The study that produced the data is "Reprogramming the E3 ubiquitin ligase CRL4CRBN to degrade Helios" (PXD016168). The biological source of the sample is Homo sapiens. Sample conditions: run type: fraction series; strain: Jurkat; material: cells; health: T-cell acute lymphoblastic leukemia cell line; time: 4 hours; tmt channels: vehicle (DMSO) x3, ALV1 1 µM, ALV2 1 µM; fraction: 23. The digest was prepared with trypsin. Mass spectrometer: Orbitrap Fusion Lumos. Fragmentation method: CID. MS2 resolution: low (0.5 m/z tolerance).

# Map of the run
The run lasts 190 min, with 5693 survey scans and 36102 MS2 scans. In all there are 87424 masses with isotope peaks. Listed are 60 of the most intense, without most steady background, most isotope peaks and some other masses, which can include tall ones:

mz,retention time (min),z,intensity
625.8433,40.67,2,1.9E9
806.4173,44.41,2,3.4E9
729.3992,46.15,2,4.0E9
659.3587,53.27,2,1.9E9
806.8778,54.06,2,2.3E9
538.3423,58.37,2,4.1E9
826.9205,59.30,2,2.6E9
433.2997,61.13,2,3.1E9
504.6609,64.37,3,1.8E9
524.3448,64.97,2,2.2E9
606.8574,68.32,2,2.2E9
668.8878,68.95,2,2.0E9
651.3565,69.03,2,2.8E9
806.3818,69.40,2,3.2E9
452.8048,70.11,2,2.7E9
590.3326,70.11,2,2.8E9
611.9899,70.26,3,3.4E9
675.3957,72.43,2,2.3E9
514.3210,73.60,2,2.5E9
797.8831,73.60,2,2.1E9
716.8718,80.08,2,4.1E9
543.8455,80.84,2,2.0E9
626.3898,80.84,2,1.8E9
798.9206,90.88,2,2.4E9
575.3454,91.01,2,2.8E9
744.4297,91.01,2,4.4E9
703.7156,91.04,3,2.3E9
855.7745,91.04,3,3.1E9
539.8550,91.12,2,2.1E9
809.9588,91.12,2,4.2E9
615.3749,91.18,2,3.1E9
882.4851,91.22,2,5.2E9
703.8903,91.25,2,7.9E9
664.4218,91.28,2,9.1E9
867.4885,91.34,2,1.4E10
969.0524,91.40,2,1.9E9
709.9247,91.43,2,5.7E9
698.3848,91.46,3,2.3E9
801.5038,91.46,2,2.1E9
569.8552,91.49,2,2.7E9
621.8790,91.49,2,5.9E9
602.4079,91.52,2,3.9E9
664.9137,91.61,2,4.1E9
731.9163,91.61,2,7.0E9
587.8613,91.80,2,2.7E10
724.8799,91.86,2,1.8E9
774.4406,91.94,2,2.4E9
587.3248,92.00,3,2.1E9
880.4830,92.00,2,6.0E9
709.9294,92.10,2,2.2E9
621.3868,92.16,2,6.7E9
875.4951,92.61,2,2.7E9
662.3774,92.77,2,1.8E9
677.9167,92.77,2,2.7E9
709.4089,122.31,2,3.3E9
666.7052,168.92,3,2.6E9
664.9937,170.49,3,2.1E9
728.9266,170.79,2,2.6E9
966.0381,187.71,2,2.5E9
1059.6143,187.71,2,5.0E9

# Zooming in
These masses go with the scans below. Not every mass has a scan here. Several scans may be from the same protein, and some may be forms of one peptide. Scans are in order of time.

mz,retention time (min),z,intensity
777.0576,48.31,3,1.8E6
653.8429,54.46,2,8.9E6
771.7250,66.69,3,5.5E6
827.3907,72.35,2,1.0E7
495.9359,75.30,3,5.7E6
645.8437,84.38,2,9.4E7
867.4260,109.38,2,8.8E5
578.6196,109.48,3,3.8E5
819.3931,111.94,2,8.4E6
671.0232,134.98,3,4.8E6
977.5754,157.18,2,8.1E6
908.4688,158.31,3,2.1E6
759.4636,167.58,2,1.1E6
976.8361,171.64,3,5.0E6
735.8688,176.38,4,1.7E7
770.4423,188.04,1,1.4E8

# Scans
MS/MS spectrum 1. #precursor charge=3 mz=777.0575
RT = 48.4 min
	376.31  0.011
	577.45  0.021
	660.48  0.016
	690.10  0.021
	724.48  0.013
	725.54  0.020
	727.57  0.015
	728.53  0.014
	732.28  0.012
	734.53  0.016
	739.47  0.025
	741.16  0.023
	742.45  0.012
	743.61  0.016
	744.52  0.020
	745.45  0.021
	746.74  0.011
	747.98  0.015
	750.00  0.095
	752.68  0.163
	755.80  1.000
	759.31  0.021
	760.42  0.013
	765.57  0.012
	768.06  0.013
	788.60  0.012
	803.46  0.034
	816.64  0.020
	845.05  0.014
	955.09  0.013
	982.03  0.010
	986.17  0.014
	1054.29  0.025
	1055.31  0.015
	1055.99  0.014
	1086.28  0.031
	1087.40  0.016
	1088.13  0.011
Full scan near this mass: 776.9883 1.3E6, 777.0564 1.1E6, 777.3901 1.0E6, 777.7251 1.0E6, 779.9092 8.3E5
Identified fragments: 577.45: y3 +SNK(+229.16), 690.10: b10²⁺, 739.47: b11²⁺ +V, 803.46: b12²⁺ +Q
Ranked matches:
* (+229.16)-EVGRPMC(+57.02)MTSVQM(+15.99)SNK(+229.16)	90%
Protein: Protein furry homolog-like (FRYL, O94915)

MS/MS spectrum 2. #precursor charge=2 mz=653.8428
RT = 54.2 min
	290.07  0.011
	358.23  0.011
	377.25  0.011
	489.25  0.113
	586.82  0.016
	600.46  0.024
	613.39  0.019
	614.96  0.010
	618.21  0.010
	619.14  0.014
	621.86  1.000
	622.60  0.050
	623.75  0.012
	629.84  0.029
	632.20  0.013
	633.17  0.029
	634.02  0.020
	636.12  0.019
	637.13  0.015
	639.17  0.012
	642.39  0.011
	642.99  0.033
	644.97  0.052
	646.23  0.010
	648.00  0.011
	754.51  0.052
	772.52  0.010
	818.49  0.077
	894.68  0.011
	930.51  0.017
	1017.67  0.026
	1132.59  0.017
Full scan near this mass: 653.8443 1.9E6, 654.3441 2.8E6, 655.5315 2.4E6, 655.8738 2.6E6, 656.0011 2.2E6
Identified fragments: 489.25: y3 +WQR, 818.49: b5, 644.97: prec-H2O²⁺
Ranked matches:
* (+229.16)-M(+15.99)VLNDWQR	90%
Protein: Nucleolar GTP-binding protein 2 (GNL2, Q13823)

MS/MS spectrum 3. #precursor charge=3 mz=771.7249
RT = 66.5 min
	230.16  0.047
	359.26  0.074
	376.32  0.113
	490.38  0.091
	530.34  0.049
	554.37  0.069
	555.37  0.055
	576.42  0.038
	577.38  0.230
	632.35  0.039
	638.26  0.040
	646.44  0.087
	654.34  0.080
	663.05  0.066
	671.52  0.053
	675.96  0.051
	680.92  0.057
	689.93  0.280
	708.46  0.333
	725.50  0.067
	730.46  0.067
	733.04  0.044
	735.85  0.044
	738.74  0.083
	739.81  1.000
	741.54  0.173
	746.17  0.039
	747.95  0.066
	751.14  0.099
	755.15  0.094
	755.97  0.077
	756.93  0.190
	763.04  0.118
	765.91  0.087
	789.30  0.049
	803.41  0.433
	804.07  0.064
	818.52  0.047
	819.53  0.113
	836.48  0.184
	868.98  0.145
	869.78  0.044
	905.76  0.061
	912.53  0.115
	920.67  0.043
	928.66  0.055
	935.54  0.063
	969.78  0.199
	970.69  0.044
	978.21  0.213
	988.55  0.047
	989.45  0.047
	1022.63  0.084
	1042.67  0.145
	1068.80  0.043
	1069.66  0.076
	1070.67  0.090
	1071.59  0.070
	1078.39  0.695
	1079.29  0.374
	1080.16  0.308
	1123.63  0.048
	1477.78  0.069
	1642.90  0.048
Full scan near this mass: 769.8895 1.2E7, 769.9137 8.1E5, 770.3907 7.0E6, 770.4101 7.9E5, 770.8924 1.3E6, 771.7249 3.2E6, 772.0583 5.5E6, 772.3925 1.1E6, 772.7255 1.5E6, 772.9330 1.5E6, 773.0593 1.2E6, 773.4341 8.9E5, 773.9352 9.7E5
Compared with scan 1, this peptide measures about 16.00 Da lighter. Shared peaks include scan 1's b10²⁺, b11²⁺, b12²⁺ and y3.
Identified fragments: 376.32: y1 +K(+229.16), 490.38: y2 +N, 577.38: y3 +S, 708.46: y4 +M, 836.48: y5 +Q, 935.54: y6 +V, 1022.63: y7 +S, 1123.63: y8 +T, 1642.90: y12, 928.66: y14²⁺ +GR, 978.21: y15²⁺ +V, 359.26: b1 +(+229.16)-E, 671.52: b4 +VGR, 530.34: b7²⁺ +PMC(+57.02), 646.44: b9²⁺ +MT, 689.93: b10²⁺ +S, 1477.78: b11 +V, 739.81: b11²⁺, 803.41: b12²⁺ +Q, 868.98: b13²⁺ +M, 912.53: b14²⁺ +S, 969.78: b15²⁺ +N, 818.52: y5-H2O, 819.53: y5-NH3, 654.34: b4-NH3, 680.92: b10-H2O²⁺, 730.46: b11-H2O²⁺, 765.91: prec-H2O³⁺
Ranked matches:
* (+229.16)-EVGRPMC(+57.02)MTSVQMSNK(+229.16)	99%
Protein: Protein furry homolog-like (FRYL, O94915)

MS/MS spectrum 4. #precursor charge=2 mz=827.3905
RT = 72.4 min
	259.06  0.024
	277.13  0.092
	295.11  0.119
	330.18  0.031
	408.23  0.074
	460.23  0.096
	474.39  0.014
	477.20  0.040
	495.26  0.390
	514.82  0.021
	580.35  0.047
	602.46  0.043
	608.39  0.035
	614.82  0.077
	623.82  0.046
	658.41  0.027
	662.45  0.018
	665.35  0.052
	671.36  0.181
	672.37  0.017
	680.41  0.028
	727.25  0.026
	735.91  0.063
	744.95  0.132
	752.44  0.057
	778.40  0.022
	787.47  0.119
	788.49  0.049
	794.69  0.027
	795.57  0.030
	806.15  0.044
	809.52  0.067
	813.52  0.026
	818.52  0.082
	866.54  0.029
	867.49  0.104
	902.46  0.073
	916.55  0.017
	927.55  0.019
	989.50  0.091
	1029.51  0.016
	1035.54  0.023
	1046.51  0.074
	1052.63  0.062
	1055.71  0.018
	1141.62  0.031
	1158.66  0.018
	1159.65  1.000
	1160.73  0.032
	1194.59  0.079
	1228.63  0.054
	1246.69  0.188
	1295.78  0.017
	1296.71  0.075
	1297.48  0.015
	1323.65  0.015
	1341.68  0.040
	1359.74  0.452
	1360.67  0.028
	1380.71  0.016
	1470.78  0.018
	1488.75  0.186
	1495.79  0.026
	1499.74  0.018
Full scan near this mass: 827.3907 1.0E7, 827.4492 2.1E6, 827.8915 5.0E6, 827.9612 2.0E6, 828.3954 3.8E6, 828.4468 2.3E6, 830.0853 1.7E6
Identified fragments: 295.11: y2 +EM(+15.99), 408.23: y3 +L, 495.26: y4 +S, 608.39: y5 +I, 665.35: y6 +G, 752.44: y7 +S, 867.49: y8 +D, 1194.59: y11 +PTE, 460.23: b2 +(+229.16)-TE, 658.41: b4 +PT, 787.47: b5 +E, 902.46: b6 +D, 989.50: b7 +S, 1046.51: b8 +G, 1159.65: b9 +I, 1246.69: b10 +S, 1359.74: b11 +L, 1488.75: b12 +E, 277.13: y2-H2O, 477.20: y4-H2O, 1141.62: b9-H2O, 1228.63: b10-H2O, 1341.68: b11-H2O, 1470.78: b12-H2O, 818.52: prec-H2O²⁺, 788.49: b5 iso1, 1160.73: b9 iso1, 1360.67: b11 iso1
Ranked matches:
* (+229.16)-TEPTEDSGISLEM(+15.99)	99%
Protein: General transcription factor II-I (GTF2I, P78347)

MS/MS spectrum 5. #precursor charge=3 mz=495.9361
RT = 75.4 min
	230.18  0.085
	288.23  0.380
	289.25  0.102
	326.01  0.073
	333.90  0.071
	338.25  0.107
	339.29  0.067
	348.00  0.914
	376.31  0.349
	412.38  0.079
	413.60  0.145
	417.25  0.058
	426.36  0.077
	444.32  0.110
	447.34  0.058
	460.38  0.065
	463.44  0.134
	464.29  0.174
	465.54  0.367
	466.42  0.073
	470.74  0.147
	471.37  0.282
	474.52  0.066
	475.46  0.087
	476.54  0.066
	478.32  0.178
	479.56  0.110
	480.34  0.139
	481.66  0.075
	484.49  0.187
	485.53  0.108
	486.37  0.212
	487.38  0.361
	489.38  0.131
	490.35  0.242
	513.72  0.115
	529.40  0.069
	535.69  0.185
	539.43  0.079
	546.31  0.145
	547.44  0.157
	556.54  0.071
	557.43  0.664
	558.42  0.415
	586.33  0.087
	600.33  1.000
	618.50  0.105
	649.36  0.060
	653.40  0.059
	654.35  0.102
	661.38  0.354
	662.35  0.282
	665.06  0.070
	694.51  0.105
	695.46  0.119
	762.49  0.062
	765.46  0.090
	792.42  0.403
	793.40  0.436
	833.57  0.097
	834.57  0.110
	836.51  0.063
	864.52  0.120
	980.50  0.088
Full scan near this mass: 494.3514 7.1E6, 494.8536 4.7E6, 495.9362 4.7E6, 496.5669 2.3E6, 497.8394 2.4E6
Identified fragments: 288.23: y2 +LR, 417.25: y3 +E, 546.31: y4 +E, 661.38: y5 +D, 792.42: y6 +M, 465.54: y7²⁺ +H, 444.32: b2 +(+229.16)-LT, 557.43: b3 +I, 694.51: b4 +H, 348.00: b4²⁺, 413.60: b5²⁺ +M, 470.74: b6²⁺ +D, 426.36: b2-H2O, 539.43: b3-H2O, 529.40: a3
Ranked matches:
* (+229.16)-LTIHMDEELR	99%
Protein: Protein furry homolog-like (FRYL, O94915)

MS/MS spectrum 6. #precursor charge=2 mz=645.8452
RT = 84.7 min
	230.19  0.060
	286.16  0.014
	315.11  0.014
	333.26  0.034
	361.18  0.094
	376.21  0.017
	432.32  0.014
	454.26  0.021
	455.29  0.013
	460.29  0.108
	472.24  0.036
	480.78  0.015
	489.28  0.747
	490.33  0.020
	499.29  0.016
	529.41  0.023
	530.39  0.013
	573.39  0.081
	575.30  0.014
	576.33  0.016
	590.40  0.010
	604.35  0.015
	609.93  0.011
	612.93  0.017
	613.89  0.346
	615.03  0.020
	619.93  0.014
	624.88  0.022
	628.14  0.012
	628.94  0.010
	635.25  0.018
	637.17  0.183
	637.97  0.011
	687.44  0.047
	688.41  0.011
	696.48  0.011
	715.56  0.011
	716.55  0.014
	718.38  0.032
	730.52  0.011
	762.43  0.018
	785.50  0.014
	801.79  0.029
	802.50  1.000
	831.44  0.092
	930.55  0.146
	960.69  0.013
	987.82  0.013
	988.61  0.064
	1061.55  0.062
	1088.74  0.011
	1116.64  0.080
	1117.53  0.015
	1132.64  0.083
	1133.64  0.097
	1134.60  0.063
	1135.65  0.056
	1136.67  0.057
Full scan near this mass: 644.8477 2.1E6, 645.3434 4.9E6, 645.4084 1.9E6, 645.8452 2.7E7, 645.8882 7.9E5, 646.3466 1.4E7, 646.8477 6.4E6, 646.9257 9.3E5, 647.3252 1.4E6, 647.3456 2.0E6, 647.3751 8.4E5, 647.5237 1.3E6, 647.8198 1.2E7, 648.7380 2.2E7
Identified fragments: 489.28: y3 +WQR, 718.38: y5 +ND, 831.44: y6 +L, 930.55: y7 +V, 361.18: b1 +(+229.16)-M, 460.29: b2 +V, 573.39: b3 +L, 687.44: b4 +N, 802.50: b5 +D, 988.61: b6 +W, 1116.64: b7 +Q, 472.24: y3-NH3, 333.26: a1, 637.17: prec-H2O²⁺, 490.33: y3 iso1, 688.41: b4 iso1, 1117.53: b7 iso1
Ranked matches:
* (+229.16)-MVLNDWQR	99%
Protein: Nucleolar GTP-binding protein 2 (GNL2, Q13823)

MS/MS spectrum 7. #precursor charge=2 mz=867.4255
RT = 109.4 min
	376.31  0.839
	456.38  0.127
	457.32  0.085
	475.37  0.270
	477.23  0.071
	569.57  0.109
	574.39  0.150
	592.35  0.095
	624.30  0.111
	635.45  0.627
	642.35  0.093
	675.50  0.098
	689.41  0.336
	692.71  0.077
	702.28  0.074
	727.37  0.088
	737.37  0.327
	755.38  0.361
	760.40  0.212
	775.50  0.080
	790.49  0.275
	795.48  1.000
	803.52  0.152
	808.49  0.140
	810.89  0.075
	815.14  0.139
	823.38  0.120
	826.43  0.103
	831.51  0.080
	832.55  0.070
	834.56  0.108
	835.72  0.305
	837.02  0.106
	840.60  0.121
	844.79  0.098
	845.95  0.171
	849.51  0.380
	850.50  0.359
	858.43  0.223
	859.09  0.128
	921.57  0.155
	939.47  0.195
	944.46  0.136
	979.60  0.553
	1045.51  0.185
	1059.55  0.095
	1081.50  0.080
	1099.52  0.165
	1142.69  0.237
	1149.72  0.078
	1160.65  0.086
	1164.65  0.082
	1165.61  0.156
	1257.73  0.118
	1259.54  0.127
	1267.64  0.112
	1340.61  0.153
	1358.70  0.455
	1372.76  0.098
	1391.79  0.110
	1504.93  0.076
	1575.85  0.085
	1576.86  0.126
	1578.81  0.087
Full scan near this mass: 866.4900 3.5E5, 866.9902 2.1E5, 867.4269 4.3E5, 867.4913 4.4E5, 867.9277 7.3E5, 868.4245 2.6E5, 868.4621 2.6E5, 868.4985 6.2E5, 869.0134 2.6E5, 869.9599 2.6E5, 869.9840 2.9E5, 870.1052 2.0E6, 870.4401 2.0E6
Identified fragments: 376.31: y1 +K(+229.16), 475.37: y2 +V, 635.45: y3 +C(+57.02), 795.48: y4 +C(+57.02), 979.60: y6 +IA, 1142.69: y7 +Y, 1257.73: y8 +D, 1372.76: y9 +D, 760.40: y10²⁺ +F, 810.89: y11²⁺ +T, 477.23: b4, 592.35: b5 +D, 755.38: b6 +Y, 939.47: b8 +IA, 1099.52: b9 +C(+57.02), 1259.54: b10 +C(+57.02), 1358.70: b11 +V, 849.51: y5-NH3, 574.39: b5-H2O, 737.37: b6-H2O, 921.57: b8-H2O, 1081.50: b9-H2O, 1340.61: b11-H2O, 727.37: a6, 858.43: prec-H2O²⁺
Ranked matches:
* ITFDDYIAC(+57.02)C(+57.02)VK(+229.16)	99%
Protein: Sorcin (SRI, P30626)

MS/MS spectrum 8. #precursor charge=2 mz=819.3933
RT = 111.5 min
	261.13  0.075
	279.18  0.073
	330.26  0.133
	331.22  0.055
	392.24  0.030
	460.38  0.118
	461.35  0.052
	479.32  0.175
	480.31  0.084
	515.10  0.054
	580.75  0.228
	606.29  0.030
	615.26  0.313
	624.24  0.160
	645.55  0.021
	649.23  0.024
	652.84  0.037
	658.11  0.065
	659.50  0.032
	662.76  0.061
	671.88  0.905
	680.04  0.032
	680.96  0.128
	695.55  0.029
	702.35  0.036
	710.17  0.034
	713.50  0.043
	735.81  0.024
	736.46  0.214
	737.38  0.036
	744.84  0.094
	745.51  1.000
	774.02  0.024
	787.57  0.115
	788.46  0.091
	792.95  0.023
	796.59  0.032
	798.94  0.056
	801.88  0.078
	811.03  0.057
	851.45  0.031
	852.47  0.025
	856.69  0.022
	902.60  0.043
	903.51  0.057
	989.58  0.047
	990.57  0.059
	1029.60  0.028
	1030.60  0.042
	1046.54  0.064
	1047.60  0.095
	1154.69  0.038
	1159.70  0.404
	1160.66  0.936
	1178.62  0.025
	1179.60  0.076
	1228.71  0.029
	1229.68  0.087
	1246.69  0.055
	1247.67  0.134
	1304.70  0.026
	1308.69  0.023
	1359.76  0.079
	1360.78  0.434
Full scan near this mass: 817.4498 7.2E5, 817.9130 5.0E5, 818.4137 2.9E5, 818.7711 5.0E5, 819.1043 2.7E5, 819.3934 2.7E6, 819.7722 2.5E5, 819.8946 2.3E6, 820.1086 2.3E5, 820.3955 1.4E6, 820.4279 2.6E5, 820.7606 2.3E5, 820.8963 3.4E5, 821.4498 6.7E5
Against scan 4, this peptide measures about 15.99 Da lighter. Shared peaks include scan 4's b2, b5, b6, b7, b8, b9, b10 and b11. Moved by the same mass: that scan's y2 to 279.18, y3 to 392.24, y4 to 479.32, y7 to 736.46, y8 to 851.45.
Identified fragments: 279.18: y2 +EM, 392.24: y3 +L, 479.32: y4 +S, 736.46: y7 +SGI, 851.45: y8 +D, 1178.62: y11 +PTE, 460.38: b2 +(+229.16)-TE, 787.57: b5 +PTE, 902.60: b6 +D, 989.58: b7 +S, 1046.54: b8 +G, 1159.70: b9 +I, 1246.69: b10 +S, 1359.76: b11 +L, 261.13: y2-H2O, 1228.71: b10-H2O, 1229.68: b10-NH3, 737.38: y7 iso1
Ranked matches:
* (+229.16)-TEPTEDSGISLEM	99%
Protein: General transcription factor II-I (GTF2I, P78347)

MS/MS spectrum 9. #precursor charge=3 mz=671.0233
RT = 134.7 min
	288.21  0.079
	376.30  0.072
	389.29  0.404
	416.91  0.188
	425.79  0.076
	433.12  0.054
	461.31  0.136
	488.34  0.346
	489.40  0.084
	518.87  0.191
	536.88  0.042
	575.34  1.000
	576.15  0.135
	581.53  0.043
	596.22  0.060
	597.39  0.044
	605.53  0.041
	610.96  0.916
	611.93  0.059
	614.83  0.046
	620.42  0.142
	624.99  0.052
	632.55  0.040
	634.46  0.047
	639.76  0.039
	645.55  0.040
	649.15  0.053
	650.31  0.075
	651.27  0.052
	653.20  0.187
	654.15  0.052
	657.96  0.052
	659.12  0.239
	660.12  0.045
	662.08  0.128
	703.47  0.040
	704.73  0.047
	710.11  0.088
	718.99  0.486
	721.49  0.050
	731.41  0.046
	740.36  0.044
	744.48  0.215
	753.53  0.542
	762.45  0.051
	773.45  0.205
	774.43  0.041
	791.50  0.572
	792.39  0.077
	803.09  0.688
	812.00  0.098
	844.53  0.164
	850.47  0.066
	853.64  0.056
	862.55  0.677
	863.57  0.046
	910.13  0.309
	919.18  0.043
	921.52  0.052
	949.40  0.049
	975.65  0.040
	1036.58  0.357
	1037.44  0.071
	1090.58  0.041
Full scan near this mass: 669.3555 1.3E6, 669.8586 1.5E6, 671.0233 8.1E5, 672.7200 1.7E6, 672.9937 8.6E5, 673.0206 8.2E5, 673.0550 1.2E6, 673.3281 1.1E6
Identified fragments: 288.21: y2 +LR, 389.29: y3 +T, 488.34: y4 +V, 791.50: y7 +DTS, 975.65: y9 +LA, 1090.58: y10 +D, 581.53: y11²⁺ +A, 620.42: b4, 721.49: b5 +T, 850.47: b6 +E, 921.52: b7 +A, 461.31: b7²⁺, 1036.58: b8 +D, 518.87: b8²⁺, 610.96: b10²⁺ +LA, 718.99: b12²⁺ +DT, 762.45: b13²⁺ +S, 812.00: b14²⁺ +V, 919.18: b16²⁺ +TL, 773.45: y7-H2O, 844.53: y8-H2O, 703.47: b5-H2O, 710.11: b12-H2O²⁺, 753.53: b13-H2O²⁺, 803.09: b14-H2O²⁺, 910.13: b16-H2O²⁺, 575.34: y5 or b9²⁺, 862.55: y8 or b15²⁺, 489.40: y4 iso1, 792.39: y7 iso1, 1037.44: b8 iso1
Ranked matches:
* (+229.16)-FSGVTEADLADTSVTLR	99%
Protein: RNA exonuclease 1 homolog (REXO1, Q8N1G1)

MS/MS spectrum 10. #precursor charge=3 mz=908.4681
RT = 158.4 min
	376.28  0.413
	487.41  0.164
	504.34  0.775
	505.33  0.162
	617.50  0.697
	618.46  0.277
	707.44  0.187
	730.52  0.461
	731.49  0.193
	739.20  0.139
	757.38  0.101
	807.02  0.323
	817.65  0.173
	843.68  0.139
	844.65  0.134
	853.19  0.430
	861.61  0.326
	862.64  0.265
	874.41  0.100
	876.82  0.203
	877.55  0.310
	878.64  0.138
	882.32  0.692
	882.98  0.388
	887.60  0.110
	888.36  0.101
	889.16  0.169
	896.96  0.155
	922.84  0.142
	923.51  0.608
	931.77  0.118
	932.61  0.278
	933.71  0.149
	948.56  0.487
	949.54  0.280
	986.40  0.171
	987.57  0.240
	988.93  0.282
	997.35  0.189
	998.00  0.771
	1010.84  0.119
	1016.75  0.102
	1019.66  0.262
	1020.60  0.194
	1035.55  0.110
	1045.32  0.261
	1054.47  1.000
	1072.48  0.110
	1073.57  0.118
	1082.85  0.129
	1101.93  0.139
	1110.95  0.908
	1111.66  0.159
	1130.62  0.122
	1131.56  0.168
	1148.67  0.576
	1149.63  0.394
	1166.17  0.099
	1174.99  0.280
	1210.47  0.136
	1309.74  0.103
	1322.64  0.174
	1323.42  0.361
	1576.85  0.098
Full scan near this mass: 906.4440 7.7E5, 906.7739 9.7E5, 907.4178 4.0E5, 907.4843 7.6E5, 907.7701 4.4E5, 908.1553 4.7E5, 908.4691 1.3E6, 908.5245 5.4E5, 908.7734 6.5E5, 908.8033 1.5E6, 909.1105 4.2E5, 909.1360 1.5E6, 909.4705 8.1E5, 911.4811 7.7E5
Identified fragments: 376.28: y1 +K(+229.16), 504.34: y2 +Q, 617.50: y3 +I, 730.52: y4 +L, 861.61: y5 +M, 932.61: y6 +A, 1019.66: y7 +S, 707.44: b4, 877.55: b6 +GL, 948.56: b7 +A, 1035.55: b8 +S, 1148.67: b9 +I, 1576.85: b14, 817.65: b15²⁺ +G, 853.19: b16²⁺ +A, 997.35: b19²⁺ +SAM, 1054.47: b20²⁺ +L, 1110.95: b21²⁺ +I, 487.41: y2-NH3, 1131.56: b9-NH3, 887.60: b17-H2O²⁺, 1130.62: b9-H2O or y9-NH3, 505.33: y2 iso1, 618.46: y3 iso1, 731.49: y4 iso1, 878.64: b6 iso1, 933.71: y6 iso1, 949.54: b7 iso1, 1020.60: y7 iso1, 1149.63: b9 iso1
Ranked matches:
* (+229.16)-QGEYGLASIC(+57.02)N(-17.03)GGGGASAMLIQK(+229.16)	70%
* another sequence or form	30%
Protein: Acetyl-CoA acetyltransferase, mitochondrial (ACAT1, P24752), if the peptide is right

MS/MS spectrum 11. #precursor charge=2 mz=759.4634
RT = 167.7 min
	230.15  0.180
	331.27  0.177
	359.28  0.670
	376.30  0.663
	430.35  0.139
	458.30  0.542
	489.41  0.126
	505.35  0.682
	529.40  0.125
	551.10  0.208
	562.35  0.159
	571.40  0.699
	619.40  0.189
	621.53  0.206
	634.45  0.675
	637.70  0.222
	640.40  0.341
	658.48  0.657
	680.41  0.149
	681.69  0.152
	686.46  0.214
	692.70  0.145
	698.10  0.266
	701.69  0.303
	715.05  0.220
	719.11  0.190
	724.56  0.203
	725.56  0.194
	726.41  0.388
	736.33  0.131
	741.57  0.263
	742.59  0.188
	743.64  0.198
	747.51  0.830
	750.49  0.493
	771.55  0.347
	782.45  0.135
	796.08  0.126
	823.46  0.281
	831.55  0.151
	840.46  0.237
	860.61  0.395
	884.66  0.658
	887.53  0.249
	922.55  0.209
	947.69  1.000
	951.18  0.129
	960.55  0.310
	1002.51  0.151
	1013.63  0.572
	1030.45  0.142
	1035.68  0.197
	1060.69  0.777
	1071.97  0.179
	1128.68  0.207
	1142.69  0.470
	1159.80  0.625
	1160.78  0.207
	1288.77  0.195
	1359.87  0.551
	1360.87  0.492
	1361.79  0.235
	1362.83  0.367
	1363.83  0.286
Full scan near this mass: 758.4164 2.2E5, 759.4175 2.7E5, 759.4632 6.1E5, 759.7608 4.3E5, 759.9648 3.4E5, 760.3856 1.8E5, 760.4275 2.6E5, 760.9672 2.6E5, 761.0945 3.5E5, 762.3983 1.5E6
Identified fragments: 376.30: y1 +K(+229.16), 505.35: y2 +E, 634.45: y3 +Q(+0.98), 747.51: y4 +L, 860.61: y5 +L, 947.69: y6 +S, 1060.69: y7 +L, 1159.80: y8 +V, 359.28: b1 +(+229.16)-E, 458.30: b2 +V, 571.40: b3 +L, 658.48: b4 +S, 771.55: b5 +L, 884.66: b6 +L, 1013.63: b7 +Q(+0.98), 1142.69: b8 +E, 640.40: b4-H2O, 331.27: a1, 430.35: a2, 750.49: prec-H2O²⁺, 1160.78: y8 iso1
Ranked matches:
* (+229.16)-EVLSLLQ(+0.98)EK(+229.16)	99%
Protein: Monofunctional C1-tetrahydrofolate synthase, mitochondrial (MTHFD1L, Q6UB35)

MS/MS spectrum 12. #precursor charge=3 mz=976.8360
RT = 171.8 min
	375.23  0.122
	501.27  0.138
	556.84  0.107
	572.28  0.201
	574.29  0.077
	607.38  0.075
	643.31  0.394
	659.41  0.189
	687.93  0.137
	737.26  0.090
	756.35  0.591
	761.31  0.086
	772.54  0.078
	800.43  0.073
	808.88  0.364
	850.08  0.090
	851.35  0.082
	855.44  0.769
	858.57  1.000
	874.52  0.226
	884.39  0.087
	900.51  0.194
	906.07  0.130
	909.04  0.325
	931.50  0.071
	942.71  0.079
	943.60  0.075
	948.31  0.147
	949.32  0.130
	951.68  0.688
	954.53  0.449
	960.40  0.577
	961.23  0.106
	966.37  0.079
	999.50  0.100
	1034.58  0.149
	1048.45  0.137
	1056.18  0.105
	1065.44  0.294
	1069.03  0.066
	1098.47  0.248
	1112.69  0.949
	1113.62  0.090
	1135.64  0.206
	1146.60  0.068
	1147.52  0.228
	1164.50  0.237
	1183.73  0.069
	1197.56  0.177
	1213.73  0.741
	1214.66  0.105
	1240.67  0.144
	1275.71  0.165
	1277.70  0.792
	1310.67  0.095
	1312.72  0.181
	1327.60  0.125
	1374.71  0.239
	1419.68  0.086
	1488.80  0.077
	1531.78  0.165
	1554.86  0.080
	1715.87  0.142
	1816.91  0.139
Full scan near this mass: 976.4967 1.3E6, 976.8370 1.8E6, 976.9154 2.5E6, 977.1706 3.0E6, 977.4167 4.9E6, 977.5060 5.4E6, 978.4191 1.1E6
Identified fragments: 375.23: y3 +SLR, 659.41: y6 +GNI, 772.54: y7 +L, 900.51: y8 +Q, 1112.69: y10 +PD, 556.84: y10²⁺, 1213.73: y11 +T, 607.38: y11²⁺, 1312.72: y12 +V, 1554.86: y14 +NQ, 948.31: y17²⁺ +LQV, 761.31: b5, 874.52: b6 +I, 1034.58: b7 +C(+57.02), 1147.52: b8 +L, 574.29: b8²⁺, 1275.71: b9 +Q, 1374.71: b10 +V, 687.93: b10²⁺, 1488.80: b11 +N, 808.88: b12²⁺ +Q, 1715.87: b13 +V, 858.57: b13²⁺, 1816.91: b14 +T, 909.04: b14²⁺, 1135.64: b18²⁺, 1164.50: b19²⁺ +G, 1277.70: b21²⁺ +NI, 1113.62: y10 iso1, 1214.66: y11 iso1
Ranked matches:
* (+229.16)-GEDTEIC(+57.02)LQVNQVTPDQLGNISLR	99%
Protein: Bridge-like lipid transfer protein family member 3B (BLTP3B, A0JNW5)

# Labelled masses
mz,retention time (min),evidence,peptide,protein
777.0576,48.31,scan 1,(+229.16)-EVGRPMC(+57.02)MTSVQM(+15.99)SNK(+229.16),FRYL
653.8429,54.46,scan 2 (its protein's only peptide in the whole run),(+229.16)-M(+15.99)VLNDWQR,GNL2 (rests on one peptide)
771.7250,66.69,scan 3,(+229.16)-EVGRPMC(+57.02)MTSVQMSNK(+229.16),FRYL
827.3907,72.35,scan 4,(+229.16)-TEPTEDSGISLEM(+15.99),GTF2I
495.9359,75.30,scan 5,(+229.16)-LTIHMDEELR,FRYL
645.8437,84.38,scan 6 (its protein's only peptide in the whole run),(+229.16)-MVLNDWQR,GNL2 (rests on one peptide)
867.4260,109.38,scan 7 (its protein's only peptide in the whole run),ITFDDYIAC(+57.02)C(+57.02)VK(+229.16),SRI (rests on one peptide)
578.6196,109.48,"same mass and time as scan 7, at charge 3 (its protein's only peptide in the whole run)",ITFDDYIAC(+57.02)C(+57.02)VK(+229.16),SRI (rests on one peptide)
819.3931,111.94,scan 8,(+229.16)-TEPTEDSGISLEM,GTF2I
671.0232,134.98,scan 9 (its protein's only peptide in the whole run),(+229.16)-FSGVTEADLADTSVTLR,REXO1 (rests on one peptide)
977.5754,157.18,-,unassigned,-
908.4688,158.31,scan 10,(+229.16)-QGEYGLASIC(+57.02)N(-17.03)GGGGASAMLIQK(+229.16) (uncertain),"ACAT1, if the peptide is right"
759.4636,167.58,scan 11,(+229.16)-EVLSLLQ(+0.98)EK(+229.16),MTHFD1L
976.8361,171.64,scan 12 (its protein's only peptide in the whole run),(+229.16)-GEDTEIC(+57.02)LQVNQVTPDQLGNISLR,BLTP3B (rests on one peptide)
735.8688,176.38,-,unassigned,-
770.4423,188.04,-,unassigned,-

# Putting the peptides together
- Scans 1, 3 and 5: 2 peptides of Protein furry homolog-like (FRYL, O94915). These scans cover residues 525-540 and 584-593 of its 3013 residues.